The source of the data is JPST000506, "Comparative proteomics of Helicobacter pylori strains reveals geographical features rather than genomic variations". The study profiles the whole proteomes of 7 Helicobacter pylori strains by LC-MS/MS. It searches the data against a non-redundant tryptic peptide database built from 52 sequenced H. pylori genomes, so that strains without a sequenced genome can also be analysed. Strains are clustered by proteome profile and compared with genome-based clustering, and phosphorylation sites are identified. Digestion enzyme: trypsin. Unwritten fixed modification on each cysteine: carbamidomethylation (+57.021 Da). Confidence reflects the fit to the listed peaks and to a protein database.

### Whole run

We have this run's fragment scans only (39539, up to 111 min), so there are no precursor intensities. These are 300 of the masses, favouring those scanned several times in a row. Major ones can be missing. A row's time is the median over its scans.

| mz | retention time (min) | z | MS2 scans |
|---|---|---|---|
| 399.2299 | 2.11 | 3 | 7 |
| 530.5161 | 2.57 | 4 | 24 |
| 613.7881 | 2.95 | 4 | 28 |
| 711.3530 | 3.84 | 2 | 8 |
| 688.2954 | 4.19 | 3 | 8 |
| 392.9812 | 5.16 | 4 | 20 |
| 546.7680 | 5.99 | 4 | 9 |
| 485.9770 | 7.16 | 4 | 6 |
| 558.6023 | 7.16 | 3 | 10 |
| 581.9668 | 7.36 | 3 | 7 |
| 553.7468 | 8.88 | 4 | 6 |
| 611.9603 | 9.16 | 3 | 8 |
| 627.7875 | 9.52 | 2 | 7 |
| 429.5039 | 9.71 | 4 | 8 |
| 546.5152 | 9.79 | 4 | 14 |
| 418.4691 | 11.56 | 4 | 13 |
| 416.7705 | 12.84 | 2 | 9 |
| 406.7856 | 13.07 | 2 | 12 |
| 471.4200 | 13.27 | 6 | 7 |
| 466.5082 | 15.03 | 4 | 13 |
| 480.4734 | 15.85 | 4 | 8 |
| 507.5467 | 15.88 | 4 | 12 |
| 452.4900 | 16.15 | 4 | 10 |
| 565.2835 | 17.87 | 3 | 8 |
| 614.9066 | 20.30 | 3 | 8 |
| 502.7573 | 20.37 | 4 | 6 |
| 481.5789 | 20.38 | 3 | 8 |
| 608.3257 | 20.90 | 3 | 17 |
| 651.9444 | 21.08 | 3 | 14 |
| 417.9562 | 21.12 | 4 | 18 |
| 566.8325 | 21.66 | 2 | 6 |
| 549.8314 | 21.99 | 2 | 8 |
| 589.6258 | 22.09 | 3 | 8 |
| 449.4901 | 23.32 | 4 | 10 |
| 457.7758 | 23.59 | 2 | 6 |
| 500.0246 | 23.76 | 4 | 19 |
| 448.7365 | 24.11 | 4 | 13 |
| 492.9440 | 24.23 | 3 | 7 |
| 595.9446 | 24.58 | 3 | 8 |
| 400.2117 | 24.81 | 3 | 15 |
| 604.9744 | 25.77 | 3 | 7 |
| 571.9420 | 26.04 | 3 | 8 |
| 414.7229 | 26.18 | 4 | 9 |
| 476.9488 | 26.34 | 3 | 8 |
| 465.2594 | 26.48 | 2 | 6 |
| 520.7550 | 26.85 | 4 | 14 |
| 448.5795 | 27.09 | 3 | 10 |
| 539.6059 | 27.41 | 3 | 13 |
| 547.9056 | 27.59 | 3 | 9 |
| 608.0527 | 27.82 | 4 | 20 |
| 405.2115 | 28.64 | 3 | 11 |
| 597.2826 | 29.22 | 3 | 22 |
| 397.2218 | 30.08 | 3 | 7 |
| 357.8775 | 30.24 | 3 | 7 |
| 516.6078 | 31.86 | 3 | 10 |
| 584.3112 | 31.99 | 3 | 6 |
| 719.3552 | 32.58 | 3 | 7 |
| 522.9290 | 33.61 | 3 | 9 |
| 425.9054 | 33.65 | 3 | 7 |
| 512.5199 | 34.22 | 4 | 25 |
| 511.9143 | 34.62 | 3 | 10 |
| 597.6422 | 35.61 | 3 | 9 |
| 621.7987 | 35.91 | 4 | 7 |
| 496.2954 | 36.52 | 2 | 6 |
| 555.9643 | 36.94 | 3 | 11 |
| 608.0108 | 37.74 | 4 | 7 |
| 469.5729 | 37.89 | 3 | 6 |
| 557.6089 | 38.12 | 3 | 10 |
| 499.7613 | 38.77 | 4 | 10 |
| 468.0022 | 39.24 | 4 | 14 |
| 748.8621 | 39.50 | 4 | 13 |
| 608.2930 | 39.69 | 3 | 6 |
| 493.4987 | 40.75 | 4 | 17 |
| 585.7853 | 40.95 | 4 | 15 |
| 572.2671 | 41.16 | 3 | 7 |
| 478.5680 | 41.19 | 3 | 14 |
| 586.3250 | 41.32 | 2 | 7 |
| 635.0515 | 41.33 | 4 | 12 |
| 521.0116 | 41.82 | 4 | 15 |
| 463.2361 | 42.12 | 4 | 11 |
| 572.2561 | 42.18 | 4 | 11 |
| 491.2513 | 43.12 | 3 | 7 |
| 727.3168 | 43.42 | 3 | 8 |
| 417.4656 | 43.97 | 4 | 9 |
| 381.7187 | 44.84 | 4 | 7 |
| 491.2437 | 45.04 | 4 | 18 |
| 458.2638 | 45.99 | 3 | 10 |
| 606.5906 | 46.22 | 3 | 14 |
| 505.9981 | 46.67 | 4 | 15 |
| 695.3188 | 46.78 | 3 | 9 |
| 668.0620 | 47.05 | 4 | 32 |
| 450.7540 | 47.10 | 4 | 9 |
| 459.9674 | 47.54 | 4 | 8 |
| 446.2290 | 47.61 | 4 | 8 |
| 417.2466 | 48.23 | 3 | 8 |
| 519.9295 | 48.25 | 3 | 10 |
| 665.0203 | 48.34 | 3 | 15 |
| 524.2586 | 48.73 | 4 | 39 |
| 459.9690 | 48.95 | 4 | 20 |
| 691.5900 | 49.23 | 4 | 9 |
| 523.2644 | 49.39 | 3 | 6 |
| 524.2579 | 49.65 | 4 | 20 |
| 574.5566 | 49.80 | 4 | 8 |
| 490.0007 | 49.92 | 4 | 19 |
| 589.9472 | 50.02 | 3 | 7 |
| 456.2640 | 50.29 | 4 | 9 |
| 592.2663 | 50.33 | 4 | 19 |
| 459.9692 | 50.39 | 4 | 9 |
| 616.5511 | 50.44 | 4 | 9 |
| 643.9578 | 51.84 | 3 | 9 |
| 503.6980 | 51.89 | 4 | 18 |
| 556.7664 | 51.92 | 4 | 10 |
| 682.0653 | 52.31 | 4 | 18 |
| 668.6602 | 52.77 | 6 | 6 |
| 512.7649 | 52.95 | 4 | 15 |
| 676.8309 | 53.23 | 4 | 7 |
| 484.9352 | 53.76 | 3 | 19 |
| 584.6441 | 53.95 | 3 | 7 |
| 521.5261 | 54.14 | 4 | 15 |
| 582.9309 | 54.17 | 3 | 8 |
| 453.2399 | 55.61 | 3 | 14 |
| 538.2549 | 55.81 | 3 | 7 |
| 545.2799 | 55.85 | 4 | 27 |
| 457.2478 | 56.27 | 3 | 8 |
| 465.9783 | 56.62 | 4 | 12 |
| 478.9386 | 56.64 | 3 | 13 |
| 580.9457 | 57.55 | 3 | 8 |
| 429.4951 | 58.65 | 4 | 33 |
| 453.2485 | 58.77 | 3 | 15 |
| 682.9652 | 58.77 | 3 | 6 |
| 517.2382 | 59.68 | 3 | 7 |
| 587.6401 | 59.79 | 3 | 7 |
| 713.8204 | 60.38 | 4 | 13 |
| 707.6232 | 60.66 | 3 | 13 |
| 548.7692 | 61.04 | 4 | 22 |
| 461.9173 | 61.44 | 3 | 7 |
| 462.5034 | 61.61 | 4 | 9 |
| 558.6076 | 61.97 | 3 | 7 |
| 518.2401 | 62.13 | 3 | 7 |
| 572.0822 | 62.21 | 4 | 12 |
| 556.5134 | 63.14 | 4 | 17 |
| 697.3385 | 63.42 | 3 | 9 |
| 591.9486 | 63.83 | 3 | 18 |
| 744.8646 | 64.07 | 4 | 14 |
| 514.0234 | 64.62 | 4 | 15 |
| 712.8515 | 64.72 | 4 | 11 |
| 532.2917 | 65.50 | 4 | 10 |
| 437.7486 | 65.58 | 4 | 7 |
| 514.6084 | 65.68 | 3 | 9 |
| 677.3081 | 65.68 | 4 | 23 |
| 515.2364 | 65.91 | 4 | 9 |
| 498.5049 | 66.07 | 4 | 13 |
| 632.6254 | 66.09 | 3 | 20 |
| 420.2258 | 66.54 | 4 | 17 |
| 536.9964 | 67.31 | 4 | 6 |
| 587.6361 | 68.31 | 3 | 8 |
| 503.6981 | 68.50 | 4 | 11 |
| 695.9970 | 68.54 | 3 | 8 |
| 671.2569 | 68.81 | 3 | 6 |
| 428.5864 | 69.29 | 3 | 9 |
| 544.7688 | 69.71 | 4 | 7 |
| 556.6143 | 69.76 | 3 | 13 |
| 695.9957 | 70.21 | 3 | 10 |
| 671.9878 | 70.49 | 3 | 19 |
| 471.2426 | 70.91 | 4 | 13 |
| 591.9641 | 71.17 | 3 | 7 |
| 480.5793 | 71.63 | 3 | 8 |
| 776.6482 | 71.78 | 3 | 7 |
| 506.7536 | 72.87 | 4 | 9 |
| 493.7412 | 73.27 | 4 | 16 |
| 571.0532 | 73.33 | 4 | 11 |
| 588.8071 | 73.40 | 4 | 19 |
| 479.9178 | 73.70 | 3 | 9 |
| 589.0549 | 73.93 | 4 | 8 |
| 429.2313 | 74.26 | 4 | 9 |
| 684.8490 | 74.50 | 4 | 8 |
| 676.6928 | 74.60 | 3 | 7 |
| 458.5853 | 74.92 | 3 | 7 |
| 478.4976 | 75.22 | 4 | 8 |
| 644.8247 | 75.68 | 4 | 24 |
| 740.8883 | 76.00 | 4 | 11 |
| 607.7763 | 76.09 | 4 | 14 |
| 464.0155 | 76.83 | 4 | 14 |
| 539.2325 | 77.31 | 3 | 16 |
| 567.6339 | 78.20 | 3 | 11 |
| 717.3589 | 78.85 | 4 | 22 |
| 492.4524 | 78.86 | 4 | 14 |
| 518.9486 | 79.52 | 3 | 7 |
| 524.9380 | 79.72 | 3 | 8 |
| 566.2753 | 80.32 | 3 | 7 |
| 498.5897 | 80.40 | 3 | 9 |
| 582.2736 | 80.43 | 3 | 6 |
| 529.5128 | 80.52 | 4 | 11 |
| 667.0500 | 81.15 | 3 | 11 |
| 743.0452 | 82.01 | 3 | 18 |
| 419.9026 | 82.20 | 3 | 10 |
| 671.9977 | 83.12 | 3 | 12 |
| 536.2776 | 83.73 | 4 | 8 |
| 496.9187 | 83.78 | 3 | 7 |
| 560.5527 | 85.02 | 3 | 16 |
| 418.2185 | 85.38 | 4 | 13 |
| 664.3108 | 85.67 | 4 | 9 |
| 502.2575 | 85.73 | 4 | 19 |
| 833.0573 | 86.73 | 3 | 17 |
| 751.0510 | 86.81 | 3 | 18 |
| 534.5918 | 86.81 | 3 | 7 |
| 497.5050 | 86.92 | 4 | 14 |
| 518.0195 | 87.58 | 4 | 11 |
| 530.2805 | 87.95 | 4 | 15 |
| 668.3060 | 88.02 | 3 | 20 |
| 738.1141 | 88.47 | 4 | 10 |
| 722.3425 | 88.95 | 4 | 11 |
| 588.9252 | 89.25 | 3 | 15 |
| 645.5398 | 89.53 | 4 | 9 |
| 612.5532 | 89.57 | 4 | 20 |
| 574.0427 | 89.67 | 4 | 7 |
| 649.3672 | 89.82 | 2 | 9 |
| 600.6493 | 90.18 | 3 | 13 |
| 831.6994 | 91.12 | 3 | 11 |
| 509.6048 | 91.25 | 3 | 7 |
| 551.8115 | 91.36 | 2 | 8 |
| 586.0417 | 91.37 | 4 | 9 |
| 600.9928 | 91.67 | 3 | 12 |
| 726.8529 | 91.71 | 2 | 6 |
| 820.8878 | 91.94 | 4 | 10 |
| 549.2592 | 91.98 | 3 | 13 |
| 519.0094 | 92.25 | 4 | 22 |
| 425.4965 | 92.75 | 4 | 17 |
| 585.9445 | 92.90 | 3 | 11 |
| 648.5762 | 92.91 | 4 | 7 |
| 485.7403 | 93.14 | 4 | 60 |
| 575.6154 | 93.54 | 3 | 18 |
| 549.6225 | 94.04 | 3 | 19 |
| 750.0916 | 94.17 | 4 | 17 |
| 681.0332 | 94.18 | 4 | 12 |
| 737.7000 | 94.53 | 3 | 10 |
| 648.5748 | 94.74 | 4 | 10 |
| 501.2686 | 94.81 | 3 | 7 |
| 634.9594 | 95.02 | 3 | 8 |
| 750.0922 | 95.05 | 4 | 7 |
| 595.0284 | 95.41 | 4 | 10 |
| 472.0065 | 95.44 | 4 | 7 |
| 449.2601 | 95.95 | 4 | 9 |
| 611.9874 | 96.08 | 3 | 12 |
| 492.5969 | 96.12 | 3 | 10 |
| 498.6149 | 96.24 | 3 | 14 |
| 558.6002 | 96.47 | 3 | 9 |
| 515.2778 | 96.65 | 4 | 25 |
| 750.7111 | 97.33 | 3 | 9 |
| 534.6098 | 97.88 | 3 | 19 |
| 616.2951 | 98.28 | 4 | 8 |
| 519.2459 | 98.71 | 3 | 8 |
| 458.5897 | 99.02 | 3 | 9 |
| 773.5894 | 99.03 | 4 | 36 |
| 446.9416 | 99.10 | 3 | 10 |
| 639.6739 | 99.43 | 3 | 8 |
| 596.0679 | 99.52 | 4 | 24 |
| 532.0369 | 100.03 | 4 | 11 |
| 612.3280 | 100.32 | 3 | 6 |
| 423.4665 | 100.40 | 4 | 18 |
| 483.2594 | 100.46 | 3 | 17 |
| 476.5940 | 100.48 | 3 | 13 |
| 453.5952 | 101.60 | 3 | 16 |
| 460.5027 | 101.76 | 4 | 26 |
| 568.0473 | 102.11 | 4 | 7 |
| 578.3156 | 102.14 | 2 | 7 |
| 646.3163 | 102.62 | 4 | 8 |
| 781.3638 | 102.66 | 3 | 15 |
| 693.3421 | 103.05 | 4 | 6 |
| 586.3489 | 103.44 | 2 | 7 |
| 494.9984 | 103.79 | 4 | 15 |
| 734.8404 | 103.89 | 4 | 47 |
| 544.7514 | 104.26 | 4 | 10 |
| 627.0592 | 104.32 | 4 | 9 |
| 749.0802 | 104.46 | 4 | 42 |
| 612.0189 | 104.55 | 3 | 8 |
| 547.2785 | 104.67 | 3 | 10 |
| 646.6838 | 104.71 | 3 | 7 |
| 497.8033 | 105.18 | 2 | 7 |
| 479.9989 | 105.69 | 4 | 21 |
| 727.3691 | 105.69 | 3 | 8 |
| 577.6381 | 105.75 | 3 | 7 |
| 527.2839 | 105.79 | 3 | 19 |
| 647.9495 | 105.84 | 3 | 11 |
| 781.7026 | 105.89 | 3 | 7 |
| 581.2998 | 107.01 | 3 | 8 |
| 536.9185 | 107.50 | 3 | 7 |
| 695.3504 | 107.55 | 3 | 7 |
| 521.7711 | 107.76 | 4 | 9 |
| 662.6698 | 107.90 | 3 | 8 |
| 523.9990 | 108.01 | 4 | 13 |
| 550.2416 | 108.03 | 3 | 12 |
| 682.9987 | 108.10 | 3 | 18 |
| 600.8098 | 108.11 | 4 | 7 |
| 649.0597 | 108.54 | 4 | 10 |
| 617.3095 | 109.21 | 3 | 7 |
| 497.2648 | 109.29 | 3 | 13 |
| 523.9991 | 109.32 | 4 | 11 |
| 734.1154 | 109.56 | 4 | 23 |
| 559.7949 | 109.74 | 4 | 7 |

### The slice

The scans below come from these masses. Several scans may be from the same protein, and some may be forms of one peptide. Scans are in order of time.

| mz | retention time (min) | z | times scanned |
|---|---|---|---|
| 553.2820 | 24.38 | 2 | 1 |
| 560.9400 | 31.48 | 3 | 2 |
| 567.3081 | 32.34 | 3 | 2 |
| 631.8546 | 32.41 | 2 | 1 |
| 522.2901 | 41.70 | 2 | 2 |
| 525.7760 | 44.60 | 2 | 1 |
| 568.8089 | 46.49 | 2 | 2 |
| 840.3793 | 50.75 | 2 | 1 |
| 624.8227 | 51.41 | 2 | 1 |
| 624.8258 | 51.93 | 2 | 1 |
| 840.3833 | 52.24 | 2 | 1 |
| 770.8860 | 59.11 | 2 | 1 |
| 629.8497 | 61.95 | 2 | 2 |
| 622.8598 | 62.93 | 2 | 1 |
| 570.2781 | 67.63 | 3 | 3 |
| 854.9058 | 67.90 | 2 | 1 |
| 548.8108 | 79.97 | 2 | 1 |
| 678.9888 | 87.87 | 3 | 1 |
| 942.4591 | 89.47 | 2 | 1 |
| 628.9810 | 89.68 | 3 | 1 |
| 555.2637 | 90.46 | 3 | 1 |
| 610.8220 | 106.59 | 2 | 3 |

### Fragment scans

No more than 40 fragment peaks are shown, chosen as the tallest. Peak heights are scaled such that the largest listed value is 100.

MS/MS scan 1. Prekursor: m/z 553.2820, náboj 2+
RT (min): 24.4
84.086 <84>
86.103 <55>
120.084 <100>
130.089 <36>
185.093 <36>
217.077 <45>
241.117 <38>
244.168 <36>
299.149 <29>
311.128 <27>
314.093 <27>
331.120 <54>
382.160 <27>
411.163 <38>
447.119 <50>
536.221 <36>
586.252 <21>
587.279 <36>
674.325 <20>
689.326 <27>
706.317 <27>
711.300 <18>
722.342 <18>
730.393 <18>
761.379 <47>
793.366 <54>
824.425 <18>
Peak annotations: no assignments
Top candidate: unassigned

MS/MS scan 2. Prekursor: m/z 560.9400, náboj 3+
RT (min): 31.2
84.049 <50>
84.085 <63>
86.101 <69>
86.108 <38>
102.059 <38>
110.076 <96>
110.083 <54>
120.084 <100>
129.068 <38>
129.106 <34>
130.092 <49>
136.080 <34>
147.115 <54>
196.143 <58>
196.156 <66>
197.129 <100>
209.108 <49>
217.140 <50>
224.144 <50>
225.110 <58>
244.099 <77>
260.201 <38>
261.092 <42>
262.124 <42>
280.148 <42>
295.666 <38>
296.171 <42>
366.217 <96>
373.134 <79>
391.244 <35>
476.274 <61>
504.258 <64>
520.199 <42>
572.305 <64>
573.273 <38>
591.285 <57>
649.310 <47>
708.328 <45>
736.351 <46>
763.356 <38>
Peak annotations: 84.085 Imm-K-NH3; 102.059 Imm-E; 120.084 Imm-F; 129.106 y1-H2O; 130.092 y1-NH3; 136.080 Imm-Y; 147.115 y1; 224.144 b2-H2O; 260.201 y2; 280.148 int(AAH); 295.666 b6-H2O++; 296.171 b3-NH3; 366.217 b4-H2O; 391.244 y3; 504.258 b5-NH3
Top candidate: QIAAHSYFNEEMIK 90%
From: Oxygen-insensitive NADPH nitroreductase (rdxA, A0A6S6PDE9)

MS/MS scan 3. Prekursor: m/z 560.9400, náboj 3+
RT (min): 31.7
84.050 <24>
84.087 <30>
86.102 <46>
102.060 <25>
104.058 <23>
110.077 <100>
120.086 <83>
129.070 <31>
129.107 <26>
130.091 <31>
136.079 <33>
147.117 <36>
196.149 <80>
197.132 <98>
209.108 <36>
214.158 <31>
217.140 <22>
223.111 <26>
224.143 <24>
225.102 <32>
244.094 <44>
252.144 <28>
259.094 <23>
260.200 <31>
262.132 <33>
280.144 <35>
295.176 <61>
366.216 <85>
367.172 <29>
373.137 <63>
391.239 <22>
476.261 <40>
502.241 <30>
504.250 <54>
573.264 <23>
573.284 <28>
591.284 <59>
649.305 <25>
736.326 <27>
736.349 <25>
The same precursor as scan 2. Shared peaks include scan 2's y1, y2 and y3.
Peak annotations: 130.091 y1-NH3; 147.117 y1; 214.158 a2; 224.143 b2-H2O; 252.144 b5-H2O++; 260.200 y2; 280.144 int(AAH); 295.176 b3-H2O; 366.216 b4-H2O; 367.172 int(AAHS); 373.137 int(NEE); 391.239 y3; 504.250 b5-NH3; 591.284 b6-NH3; 649.305 y5
Top candidate: QIAAHSYFNEEMIK 90%
From: Oxygen-insensitive NADPH nitroreductase (rdxA, A0A6S6PDE9)

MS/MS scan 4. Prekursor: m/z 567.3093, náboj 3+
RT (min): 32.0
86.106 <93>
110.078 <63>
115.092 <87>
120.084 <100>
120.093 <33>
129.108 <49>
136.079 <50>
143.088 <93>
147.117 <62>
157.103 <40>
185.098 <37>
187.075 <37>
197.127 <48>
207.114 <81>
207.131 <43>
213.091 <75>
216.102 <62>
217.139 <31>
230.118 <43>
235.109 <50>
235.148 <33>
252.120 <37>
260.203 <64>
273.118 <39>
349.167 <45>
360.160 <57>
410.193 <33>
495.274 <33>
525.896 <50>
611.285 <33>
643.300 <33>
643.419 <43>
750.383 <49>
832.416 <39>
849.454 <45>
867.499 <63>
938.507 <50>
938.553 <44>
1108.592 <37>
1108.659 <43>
Peak annotations: 115.092 a2; 120.084 Imm-F; 143.088 b2; 147.117 y1; 230.118 b3; 260.203 y2; 643.419 y6; 867.499 y8; 938.553 y9; 1108.659 y11
Top candidate: AASFSQGIASHNLGVIK 90%
From: Anaphase-promoting protein (AA973_06930, A0A1A9HCR9)

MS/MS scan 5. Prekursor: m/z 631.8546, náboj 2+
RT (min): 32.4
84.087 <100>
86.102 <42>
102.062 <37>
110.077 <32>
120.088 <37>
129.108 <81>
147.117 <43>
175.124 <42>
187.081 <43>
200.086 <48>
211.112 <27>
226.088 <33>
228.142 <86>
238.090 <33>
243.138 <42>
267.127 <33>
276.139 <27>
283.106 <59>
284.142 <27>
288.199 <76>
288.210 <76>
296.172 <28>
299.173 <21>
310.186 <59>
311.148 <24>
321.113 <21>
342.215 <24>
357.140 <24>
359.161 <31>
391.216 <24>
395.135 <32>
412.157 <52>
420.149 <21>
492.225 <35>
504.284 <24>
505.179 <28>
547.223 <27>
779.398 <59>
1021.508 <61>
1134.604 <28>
Peak annotations: 175.124 y1; 288.199 y2; 504.284 y4; 779.398 y6; 1021.508 y8; 1134.604 y9
Top candidate: KIEIFQTDIR 95%
From: COG3400 family protein (HG562_01675, A0AAE7P841)

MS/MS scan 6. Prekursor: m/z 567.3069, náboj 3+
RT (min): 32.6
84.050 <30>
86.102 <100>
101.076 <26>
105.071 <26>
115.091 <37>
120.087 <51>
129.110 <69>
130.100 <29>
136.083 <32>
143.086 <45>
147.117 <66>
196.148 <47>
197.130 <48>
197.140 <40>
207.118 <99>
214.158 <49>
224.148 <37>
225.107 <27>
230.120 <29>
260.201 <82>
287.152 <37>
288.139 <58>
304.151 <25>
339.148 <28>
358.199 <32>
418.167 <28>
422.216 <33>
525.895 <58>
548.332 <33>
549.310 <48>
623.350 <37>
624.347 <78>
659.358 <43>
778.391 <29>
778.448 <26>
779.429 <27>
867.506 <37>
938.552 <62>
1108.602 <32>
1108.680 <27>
Same precursor as scan 4. Recurring here: that scan's b2, b3, y1, y2, y8, y9 and y11.
Peak annotations: 101.076 Imm-Q; 115.091 a2; 143.086 b2; 147.117 y1; 230.120 b3; 260.201 y2; 339.148 int(SHN); 779.429 y15++; 867.506 y8; 938.552 y9; 1108.680 y11
Top candidate: AASFSQGIASHNLGVIK 90%
From: Anaphase-promoting protein (AA973_06930, A0A1A9HCR9)

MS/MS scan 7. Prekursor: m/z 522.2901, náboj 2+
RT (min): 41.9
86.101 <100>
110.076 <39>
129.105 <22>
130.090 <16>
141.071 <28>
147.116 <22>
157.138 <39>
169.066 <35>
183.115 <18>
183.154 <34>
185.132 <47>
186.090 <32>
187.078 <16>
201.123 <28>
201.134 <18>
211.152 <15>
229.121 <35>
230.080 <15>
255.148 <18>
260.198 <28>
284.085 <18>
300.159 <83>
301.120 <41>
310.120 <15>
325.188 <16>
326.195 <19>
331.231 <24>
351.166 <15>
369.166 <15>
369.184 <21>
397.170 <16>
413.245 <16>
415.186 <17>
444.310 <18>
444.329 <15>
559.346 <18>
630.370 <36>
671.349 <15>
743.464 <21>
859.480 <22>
Peak annotations: 129.105 y1-H2O; 130.090 y1-NH3; 147.116 y1; 169.066 b2-NH3; 186.090 b2; 260.198 y2; 284.085 b3-NH3; 300.159 int(DLA); 301.120 b3; 331.231 y3; 397.170 b4-NH3; 413.245 int(LADL); 415.186 int(DLAD); 444.310 y4; 559.346 y5; 630.370 y6; 743.464 y7
Top candidate: ANDLADLALK 99%
From: DUF262 domain-containing protein (HG562_04340, A0AAE7TRE2)

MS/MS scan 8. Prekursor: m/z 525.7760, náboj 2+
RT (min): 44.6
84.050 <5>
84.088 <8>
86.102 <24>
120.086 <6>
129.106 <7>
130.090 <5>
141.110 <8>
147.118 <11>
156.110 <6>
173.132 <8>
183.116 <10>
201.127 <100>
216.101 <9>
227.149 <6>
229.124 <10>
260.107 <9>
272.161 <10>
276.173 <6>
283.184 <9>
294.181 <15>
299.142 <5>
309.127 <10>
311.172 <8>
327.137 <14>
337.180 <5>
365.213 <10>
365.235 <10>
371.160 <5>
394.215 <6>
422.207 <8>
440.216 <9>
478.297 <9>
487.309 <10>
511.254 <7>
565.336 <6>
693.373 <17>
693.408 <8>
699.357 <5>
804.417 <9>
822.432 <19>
Peak annotations: 130.090 y1-NH3; 147.118 y1; 201.127 a2; 216.101 int(GAS); 229.124 b2; 272.161 int(ASL); 276.173 y2-H2O; 294.181 y2; 365.213 y3; 478.297 y4; 565.336 y5; 693.408 y7; 804.417 y8-H2O; 822.432 y8
Top candidate: DLEGASLAFK 99%
From: Anaphase-promoting protein (AA973_06930, A0A1A9HCR9)

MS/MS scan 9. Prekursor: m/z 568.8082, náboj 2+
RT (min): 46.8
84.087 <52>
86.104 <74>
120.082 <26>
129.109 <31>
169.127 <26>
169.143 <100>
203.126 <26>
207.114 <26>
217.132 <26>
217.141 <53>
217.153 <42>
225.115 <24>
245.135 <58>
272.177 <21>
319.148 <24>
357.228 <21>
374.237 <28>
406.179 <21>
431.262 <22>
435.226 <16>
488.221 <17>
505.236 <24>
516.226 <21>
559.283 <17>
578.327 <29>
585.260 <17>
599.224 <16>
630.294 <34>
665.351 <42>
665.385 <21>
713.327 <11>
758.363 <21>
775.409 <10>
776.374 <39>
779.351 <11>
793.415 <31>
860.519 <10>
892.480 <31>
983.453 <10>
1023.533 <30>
Peak annotations: 120.082 Imm-F; 217.141 a2; 245.135 b2; 374.237 y3; 431.262 y4; 559.283 b5; 578.327 y5; 665.351 y6; 775.409 y7-H2O; 776.374 y7-NH3; 793.415 y7; 892.480 y8; 1023.533 y9
Top candidate: LMVQSFGNLK 99%
From: Anaphase-promoting protein (AA973_06930, A0A1A9HCR9)

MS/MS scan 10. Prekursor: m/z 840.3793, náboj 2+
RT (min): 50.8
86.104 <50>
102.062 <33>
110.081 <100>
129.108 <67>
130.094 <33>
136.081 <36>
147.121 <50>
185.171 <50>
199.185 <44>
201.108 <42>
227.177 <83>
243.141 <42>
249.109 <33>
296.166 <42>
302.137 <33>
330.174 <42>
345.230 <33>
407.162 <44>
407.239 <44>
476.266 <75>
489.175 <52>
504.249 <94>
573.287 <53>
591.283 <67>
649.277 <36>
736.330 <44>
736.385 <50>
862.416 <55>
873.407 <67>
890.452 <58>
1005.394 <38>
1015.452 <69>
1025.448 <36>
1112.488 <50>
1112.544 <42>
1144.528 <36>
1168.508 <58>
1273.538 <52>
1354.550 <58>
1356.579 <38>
Peak annotations: 296.166 b3; 407.239 y3; 504.249 b5; 573.287 b6-H2O; 591.283 b6; 736.330 b7-H2O; 862.416 y7-CH4SO; 1015.452 b9; 1144.528 b10; 1273.538 b11; 1356.579 b12-CH4SO
Top candidate: (pyro)-QIAAHSYFNEEM(ox)IK 90%
From: Oxygen-insensitive NADPH nitroreductase (rdxA, A0A6S6PDE9)

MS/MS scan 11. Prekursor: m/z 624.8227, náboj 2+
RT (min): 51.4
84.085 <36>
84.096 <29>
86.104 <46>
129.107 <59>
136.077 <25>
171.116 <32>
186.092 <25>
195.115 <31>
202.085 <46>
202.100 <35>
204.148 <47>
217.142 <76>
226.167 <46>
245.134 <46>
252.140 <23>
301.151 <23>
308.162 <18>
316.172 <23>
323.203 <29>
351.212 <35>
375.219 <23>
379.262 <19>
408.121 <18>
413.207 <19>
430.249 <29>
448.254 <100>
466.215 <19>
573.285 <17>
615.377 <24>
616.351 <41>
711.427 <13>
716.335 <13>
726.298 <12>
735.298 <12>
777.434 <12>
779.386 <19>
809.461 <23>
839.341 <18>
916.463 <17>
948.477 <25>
Peak annotations: 202.085 b2; 301.151 b3; 316.172 int(FPA); 351.212 y3; 430.249 y4-H2O; 448.254 y4; 616.351 y6; 948.477 y9
Top candidate: SNVGQFPAPFGK 90%
From: COG3400 family protein (HG562_01675, A0AAE7P841)

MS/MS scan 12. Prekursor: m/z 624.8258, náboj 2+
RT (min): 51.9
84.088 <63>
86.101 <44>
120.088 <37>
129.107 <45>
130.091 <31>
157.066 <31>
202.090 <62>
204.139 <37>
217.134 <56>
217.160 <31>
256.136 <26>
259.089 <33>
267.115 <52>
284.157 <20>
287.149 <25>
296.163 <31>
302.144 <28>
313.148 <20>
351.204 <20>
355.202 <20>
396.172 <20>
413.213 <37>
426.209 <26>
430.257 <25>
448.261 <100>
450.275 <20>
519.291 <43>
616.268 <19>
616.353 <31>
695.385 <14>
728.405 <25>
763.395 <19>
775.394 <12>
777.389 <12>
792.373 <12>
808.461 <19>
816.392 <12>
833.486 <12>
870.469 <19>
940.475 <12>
Same precursor as scan 11. Recurring here: that scan's b2, y3, y4 and y6.
Peak annotations: 129.107 y1-H2O; 130.091 y1-NH3; 202.090 b2; 204.139 y2; 351.204 y3; 448.261 y4; 519.291 y5; 616.268 b6-NH3; 616.353 y6; 763.395 y7
Top candidate: SNVGQFPAPFGK 99%
From: COG3400 family protein (HG562_01675, A0AAE7P841)

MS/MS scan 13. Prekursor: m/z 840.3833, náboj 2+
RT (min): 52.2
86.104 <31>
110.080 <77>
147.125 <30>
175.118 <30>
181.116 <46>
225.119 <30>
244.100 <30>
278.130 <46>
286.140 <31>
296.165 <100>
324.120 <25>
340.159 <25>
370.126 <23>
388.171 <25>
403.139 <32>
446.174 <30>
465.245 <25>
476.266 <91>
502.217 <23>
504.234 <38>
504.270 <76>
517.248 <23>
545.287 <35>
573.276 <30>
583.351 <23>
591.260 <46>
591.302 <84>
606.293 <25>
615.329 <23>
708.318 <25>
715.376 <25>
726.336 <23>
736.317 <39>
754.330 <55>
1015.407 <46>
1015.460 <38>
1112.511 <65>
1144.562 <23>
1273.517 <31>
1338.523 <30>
The same precursor as scan 10. Recurring here: that scan's b3, b9 and b11.
Peak annotations: 225.119 b2; 296.165 b3; 476.266 a5; 504.270 b5; 573.276 b6-H2O; 591.302 b6; 736.317 b7-H2O; 754.330 b7; 1015.460 b9; 1112.511 y9-CH4SO; 1273.517 b11
Top candidate: (pyro)-QIAAHSYFNEEM(ox)IK 99%
From: Oxygen-insensitive NADPH nitroreductase (rdxA, A0A6S6PDE9)

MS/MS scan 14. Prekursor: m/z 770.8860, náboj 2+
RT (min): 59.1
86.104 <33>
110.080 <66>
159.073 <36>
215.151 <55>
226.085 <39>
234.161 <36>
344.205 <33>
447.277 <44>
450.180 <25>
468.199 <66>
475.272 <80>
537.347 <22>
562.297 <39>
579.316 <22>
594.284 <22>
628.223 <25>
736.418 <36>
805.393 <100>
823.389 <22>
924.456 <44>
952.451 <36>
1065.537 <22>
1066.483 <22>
Peak annotations: 344.205 y3-H2O; 447.277 a4; 468.199 b8-NH3++; 475.272 b4; 562.297 b5; 736.418 y6; 805.393 b7; 924.456 a8; 952.451 b8; 1065.537 b9; 1066.483 y9
Top candidate: (pyro)-QIIHSQDFLNQSK 90%
From: HesA/MoeB/ThiF family protein (F7218_04665, A0A7K1P0N7)

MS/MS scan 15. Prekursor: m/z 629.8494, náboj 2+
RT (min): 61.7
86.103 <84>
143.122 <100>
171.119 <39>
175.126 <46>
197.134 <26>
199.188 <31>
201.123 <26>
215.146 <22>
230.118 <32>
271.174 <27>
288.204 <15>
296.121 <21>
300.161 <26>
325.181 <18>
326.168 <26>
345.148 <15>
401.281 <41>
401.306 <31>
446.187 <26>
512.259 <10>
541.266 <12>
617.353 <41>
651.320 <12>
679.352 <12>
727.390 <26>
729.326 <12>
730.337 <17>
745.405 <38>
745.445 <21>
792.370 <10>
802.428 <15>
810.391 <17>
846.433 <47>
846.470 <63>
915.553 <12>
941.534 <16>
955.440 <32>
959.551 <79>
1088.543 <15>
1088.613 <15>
Peak annotations: 143.122 a2; 171.119 b2; 230.118 int(TQ); 271.174 y2-NH3; 288.204 y2; 300.161 b3; 401.281 y3; 446.187 int(TQTD); 617.353 y5; 727.390 y6-H2O; 745.405 y6; 846.470 y7; 941.534 y8-H2O; 959.551 y8; 1088.613 y9
Top candidate: GIELTQTDLIR 99%
From: a variant or close relative of DUF262 domain-containing protein (HG562_04340, A0AAE7TRE2)

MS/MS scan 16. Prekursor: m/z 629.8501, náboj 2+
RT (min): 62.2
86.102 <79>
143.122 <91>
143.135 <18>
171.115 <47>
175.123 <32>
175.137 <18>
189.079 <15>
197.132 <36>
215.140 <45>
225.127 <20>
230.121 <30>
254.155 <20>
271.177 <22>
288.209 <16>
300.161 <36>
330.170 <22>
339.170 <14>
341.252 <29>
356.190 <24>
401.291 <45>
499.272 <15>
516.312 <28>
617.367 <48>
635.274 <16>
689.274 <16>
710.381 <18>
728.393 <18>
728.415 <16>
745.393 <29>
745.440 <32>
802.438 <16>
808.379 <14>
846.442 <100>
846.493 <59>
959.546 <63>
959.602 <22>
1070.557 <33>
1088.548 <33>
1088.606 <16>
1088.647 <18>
The same precursor as scan 15. The peaks in common include scan 15's b2, b3, y2, y3, y5, y8 and y9.
Peak annotations: 143.122 a2; 171.115 b2; 175.123 y1; 197.132 int(LT-H2O); 215.140 int(LT); 230.121 int(TQ); 271.177 y2-NH3; 288.209 y2; 300.161 b3; 330.170 int(TDL); 401.291 y3; 499.272 y4-NH3; 516.312 y4; 617.367 y5; 728.393 y6-NH3; 745.440 y6; 846.493 y7; 959.546 y8; 1070.557 y9-H2O; 1088.606 y9
Top candidate: GIELTQTDLIR 99%
From: a variant or close relative of DUF262 domain-containing protein (HG562_04340, A0AAE7TRE2)

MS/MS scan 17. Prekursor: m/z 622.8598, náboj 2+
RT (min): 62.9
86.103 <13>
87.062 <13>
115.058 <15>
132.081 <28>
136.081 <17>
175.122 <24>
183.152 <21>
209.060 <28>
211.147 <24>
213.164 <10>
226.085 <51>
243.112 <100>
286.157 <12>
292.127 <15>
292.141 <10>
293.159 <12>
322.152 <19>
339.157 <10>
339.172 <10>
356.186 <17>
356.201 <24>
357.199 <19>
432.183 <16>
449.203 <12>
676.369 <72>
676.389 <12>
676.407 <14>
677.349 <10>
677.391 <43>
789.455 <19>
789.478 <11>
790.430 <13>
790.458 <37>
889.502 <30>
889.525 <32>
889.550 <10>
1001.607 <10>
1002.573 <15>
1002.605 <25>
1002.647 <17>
Peak annotations: 175.122 y1; 226.085 b2-NH3; 243.112 b2; 286.157 y2-NH3; 339.172 b3-NH3; 356.186 b3; 449.203 y3-NH3; 676.369 y5; 789.455 y6; 790.458 y6 13C; 1001.607 y8; 1002.605 y8 13C
Top candidate: NQLVIPIYQR with an M+1 precursor 99%
From: DUF262 domain-containing protein (HG562_04340, A0AAE7TRE2)

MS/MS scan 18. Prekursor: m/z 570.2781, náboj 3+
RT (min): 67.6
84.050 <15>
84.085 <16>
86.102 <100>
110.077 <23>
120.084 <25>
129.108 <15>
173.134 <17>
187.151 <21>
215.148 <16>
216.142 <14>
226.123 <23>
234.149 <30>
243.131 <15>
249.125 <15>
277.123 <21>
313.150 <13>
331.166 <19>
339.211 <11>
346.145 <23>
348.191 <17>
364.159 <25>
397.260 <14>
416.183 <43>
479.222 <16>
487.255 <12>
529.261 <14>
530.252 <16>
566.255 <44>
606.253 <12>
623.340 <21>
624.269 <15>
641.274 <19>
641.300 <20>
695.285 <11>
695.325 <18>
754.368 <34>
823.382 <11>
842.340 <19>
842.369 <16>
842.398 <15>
Peak annotations: 216.142 y2-H2O; 234.149 y2; 331.166 y3-NH3; 348.191 y3; 416.183 b4; 479.222 y4; 566.255 y5; 624.269 b6-NH3; 641.300 b6; 695.285 y6; 754.368 b7; 842.369 y7
Top candidate: GKDDPQLIFESMNSK 99%
From: DUF262 domain-containing protein (HG562_04340, A0AAE7TRE2)

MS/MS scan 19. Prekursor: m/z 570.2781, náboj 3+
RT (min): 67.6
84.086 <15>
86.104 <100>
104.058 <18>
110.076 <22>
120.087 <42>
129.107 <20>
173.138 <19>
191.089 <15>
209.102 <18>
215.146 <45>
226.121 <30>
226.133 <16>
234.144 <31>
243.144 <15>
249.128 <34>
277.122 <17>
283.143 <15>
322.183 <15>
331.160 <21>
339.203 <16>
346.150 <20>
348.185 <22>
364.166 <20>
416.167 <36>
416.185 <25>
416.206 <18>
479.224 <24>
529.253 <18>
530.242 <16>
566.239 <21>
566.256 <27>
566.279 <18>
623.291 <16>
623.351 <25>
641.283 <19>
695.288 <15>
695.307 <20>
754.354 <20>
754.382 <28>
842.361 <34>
The same precursor as scan 18 and at about the same time. Recurring here: that scan's y2, y3, y4, y5 and y7.
Peak annotations: 234.144 y2; 283.143 b3-H2O; 331.160 y3-NH3; 339.203 int(PQL); 348.185 y3; 479.224 y4; 566.256 y5; 641.283 b6; 695.307 y6; 842.361 y7
Top candidate: GKDDPQLIFESMNSK 99%
From: DUF262 domain-containing protein (HG562_04340, A0AAE7TRE2)

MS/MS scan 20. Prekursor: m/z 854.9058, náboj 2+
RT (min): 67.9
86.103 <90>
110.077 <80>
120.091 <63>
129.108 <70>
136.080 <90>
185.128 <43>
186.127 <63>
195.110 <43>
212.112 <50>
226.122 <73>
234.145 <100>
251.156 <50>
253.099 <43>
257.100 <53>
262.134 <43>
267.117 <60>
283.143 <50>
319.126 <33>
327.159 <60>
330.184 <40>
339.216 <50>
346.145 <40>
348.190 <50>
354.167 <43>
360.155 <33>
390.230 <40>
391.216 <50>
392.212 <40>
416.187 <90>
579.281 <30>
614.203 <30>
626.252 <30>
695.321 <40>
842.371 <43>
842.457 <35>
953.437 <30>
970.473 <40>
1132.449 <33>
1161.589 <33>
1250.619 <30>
Same neutral mass as scan 18, at another charge and at about the same time. The peaks in common include that scan's b4, y2, y3 and y7.
Peak annotations: 186.127 b2; 234.145 y2; 283.143 b3-H2O; 330.184 y3-H2O; 348.190 y3; 416.187 b4; 695.321 y6; 842.371 y7
Top candidate: GKDDPQLIFESMNSK 90%
From: DUF262 domain-containing protein (HG562_04340, A0AAE7TRE2)

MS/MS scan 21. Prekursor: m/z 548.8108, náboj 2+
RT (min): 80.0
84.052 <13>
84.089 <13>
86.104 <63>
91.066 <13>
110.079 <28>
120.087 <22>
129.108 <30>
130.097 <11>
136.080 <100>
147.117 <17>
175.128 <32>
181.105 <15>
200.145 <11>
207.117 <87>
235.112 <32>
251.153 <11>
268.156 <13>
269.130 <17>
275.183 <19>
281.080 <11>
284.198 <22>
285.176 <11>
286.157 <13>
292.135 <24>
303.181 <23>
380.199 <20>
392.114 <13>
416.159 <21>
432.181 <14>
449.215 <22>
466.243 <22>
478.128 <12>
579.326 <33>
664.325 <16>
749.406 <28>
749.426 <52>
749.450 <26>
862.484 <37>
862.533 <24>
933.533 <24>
Peak annotations: 136.080 a1; 207.117 a2; 235.112 b2; 284.198 int(LGL); 286.157 y2-NH3; 292.135 int(YQ); 303.181 y2; 449.215 y3-NH3; 466.243 y3; 579.326 y4; 749.426 y6; 862.533 y7; 933.533 y8
Top candidate: YALGLLYQR 99%
From: Anaphase-promoting protein (AA973_06930, A0A1A9HCR9)

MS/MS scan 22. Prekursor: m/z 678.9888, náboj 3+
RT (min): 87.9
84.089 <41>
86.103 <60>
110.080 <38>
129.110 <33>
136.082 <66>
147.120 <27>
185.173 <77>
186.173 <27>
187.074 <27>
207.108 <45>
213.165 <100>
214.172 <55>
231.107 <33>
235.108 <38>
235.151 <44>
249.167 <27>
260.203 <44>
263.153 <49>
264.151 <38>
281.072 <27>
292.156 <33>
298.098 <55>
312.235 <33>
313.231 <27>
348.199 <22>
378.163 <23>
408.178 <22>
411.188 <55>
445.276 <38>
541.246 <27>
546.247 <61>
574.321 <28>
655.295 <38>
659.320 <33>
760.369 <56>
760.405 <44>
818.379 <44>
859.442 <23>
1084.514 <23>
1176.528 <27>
Peak annotations: 249.167 a2; 260.203 y2; 445.276 y4; 574.321 y5; 760.369 y7; 818.379 b6; 859.442 y8
Top candidate: YLCHIMLEDVGEEGQLK with an M+1 precursor 90%
From: HesA/MoeB/ThiF family protein (F7218_04665, A0A7K1P0N7)

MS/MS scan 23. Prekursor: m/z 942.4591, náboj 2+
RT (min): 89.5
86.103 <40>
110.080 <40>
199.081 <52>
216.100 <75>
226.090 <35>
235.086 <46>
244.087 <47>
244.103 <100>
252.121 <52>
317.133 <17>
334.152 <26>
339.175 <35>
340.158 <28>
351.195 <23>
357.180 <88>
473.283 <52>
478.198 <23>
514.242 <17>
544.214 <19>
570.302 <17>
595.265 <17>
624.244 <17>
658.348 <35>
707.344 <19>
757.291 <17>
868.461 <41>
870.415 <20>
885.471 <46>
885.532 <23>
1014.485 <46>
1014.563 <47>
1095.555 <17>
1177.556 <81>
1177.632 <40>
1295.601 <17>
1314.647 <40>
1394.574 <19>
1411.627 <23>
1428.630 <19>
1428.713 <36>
Peak annotations: 216.100 a2; 226.090 b2-H2O; 244.087 b2; 339.175 b3-H2O; 340.158 b3-NH3; 357.180 b3; 473.283 y4; 514.242 int(VNHY); 544.214 int(NHYE); 570.302 b5; 658.348 y6; 707.344 b6; 868.461 y8-NH3; 870.415 b7; 885.471 y8; 1014.563 y9; 1177.632 y10; 1314.647 y11; 1411.627 b12; 1428.713 y12
Top candidate: NEIVNHYENLANALNR 99%
From: COG3400 family protein (HG562_01675, A0AAE7P841)

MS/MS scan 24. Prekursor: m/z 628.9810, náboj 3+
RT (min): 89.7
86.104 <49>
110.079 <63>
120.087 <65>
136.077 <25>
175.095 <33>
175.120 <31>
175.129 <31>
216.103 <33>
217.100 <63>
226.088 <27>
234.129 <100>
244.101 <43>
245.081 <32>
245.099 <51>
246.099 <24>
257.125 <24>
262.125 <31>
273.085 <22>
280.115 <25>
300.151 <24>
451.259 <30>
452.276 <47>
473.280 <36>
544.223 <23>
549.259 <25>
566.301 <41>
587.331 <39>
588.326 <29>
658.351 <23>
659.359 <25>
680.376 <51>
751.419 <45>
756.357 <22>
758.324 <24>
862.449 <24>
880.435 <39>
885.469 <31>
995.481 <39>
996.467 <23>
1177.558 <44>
Peak annotations: 136.077 Imm-Y; 175.120 y1; 216.103 a2; 226.088 b2-H2O; 244.101 b2; 257.125 int(ANA); 473.280 y4; 587.331 y5; 588.326 y5 13C; 658.351 y6; 659.359 y6 13C; 885.469 y8; 1177.558 y10
Top candidate: NEIVNHYENLANALNR with an M+1 precursor 70% / NEIVN(deam)HYENLANALNR 10% / N(deam)EIVNHYENLANALNR 5%
From: COG3400 family protein (HG562_01675, A0AAE7P841)

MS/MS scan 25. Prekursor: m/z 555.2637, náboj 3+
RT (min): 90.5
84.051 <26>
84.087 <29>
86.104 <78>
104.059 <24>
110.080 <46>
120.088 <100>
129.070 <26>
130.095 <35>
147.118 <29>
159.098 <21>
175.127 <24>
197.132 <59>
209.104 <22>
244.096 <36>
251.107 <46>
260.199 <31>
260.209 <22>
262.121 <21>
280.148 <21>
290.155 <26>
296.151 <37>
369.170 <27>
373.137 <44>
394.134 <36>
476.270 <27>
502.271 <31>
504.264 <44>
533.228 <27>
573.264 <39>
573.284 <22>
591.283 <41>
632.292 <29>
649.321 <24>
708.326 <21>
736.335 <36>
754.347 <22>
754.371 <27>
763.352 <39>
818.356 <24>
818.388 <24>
Peak annotations: 147.118 y1; 197.132 a2; 260.199 y2; 296.151 b3; 369.170 b7-NH3++; 373.137 int(NEE); 502.271 y4-H2O; 504.264 b5; 573.284 b6-H2O; 591.283 b6; 632.292 y5-NH3; 649.321 y5; 736.335 b7-H2O; 754.347 b7; 763.352 y6
Top candidate: (pyro)-QIAAHSYFNEEMIK 99%
From: Oxygen-insensitive NADPH nitroreductase (rdxA, A0A6S6PDE9)

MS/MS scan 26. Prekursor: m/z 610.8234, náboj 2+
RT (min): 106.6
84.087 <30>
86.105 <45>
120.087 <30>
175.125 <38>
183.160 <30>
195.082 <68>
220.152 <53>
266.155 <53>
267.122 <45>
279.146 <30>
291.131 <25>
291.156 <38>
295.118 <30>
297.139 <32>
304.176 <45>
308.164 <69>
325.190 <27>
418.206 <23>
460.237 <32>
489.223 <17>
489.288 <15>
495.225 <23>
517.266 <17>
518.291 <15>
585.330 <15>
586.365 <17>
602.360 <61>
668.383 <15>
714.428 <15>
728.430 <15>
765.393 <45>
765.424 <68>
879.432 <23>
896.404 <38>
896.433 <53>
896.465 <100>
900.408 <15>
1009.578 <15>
Peak annotations: 175.125 y1; 195.082 b2-NH3; 308.164 b3-NH3; 325.190 b3; 489.288 y4; 585.330 y5-NH3; 602.360 y5; 765.424 y6; 879.432 y7-NH3; 896.465 y7; 1009.578 y8
Top candidate: NPIMYLNSLR 99%
From: COG3400 family protein (HG562_01675, A0AAE7P841)

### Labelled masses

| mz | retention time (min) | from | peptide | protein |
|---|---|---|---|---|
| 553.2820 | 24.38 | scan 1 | no label | - |
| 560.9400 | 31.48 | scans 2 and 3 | QIAAHSYFNEEMIK | rdxA |
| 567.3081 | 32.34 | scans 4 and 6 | AASFSQGIASHNLGVIK | Anaphase-promoting protein (A0A1A9HCR9) |
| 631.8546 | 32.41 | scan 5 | KIEIFQTDIR | COG3400 family protein (A0AAE7P841) |
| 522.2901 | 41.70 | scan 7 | ANDLADLALK | DUF262 domain-containing protein (A0AAE7TRE2) |
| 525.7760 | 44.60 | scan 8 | DLEGASLAFK | Anaphase-promoting protein (A0A1A9HCR9) |
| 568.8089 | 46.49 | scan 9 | LMVQSFGNLK | Anaphase-promoting protein (A0A1A9HCR9) |
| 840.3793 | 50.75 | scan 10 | (pyro)-QIAAHSYFNEEM(ox)IK | rdxA |
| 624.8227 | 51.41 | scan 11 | SNVGQFPAPFGK | COG3400 family protein (A0AAE7P841) |
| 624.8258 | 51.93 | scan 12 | SNVGQFPAPFGK | COG3400 family protein (A0AAE7P841) |
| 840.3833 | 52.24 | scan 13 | (pyro)-QIAAHSYFNEEM(ox)IK | rdxA |
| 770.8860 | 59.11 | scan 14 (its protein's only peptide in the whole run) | (pyro)-QIIHSQDFLNQSK | HesA/MoeB/ThiF family protein (A0A7K1P0N7) (rests on one peptide) |
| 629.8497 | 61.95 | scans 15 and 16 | GIELTQTDLIR | a variant or close relative of DUF262 domain-containing protein (A0AAE7TRE2) |
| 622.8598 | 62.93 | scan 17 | NQLVIPIYQR with an M+1 precursor | DUF262 domain-containing protein (A0AAE7TRE2) |
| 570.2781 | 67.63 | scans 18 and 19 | GKDDPQLIFESMNSK | DUF262 domain-containing protein (A0AAE7TRE2) |
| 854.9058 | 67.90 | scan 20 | GKDDPQLIFESMNSK | DUF262 domain-containing protein (A0AAE7TRE2) |
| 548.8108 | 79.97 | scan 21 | YALGLLYQR | Anaphase-promoting protein (A0A1A9HCR9) |
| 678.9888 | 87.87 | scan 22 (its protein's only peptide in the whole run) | YLCHIMLEDVGEEGQLK with an M+1 precursor | HesA/MoeB/ThiF family protein (A0A7K1P0N7) (rests on one peptide) |
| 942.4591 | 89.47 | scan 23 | NEIVNHYENLANALNR | COG3400 family protein (A0AAE7P841) |
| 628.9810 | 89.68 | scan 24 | NEIVNHYENLANALNR with an M+1 precursor (modification uncertain) | COG3400 family protein (A0AAE7P841) |
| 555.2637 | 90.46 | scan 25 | (pyro)-QIAAHSYFNEEMIK | rdxA |
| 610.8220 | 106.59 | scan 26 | NPIMYLNSLR | COG3400 family protein (A0AAE7P841) |

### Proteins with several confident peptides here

- Scans 4, 6, 8, 9 and 21: 4 peptides of Anaphase-promoting protein (AA973_06930, A0A1A9HCR9). These scans cover residues 171-187, 453-462, 624-633 and 791-799 of its 846 residues.
- Scans 5, 11, 12, 23, 24 and 26: 4 peptides of COG3400 family protein (HG562_01675, A0AAE7P841). These scans cover residues 223-234 and 398-433 of its 478 residues.
- Scans 7, 15, 16, 17, 18, 19 and 20: 4 peptides of DUF262 domain-containing protein (HG562_04340, A0AAE7TRE2) or of its close relatives.
- Scans 14 and 22: 2 peptides of HesA/MoeB/ThiF family protein (F7218_04665, A0A7K1P0N7). These scans cover residues 10-26 and 72-84 of its 255 residues.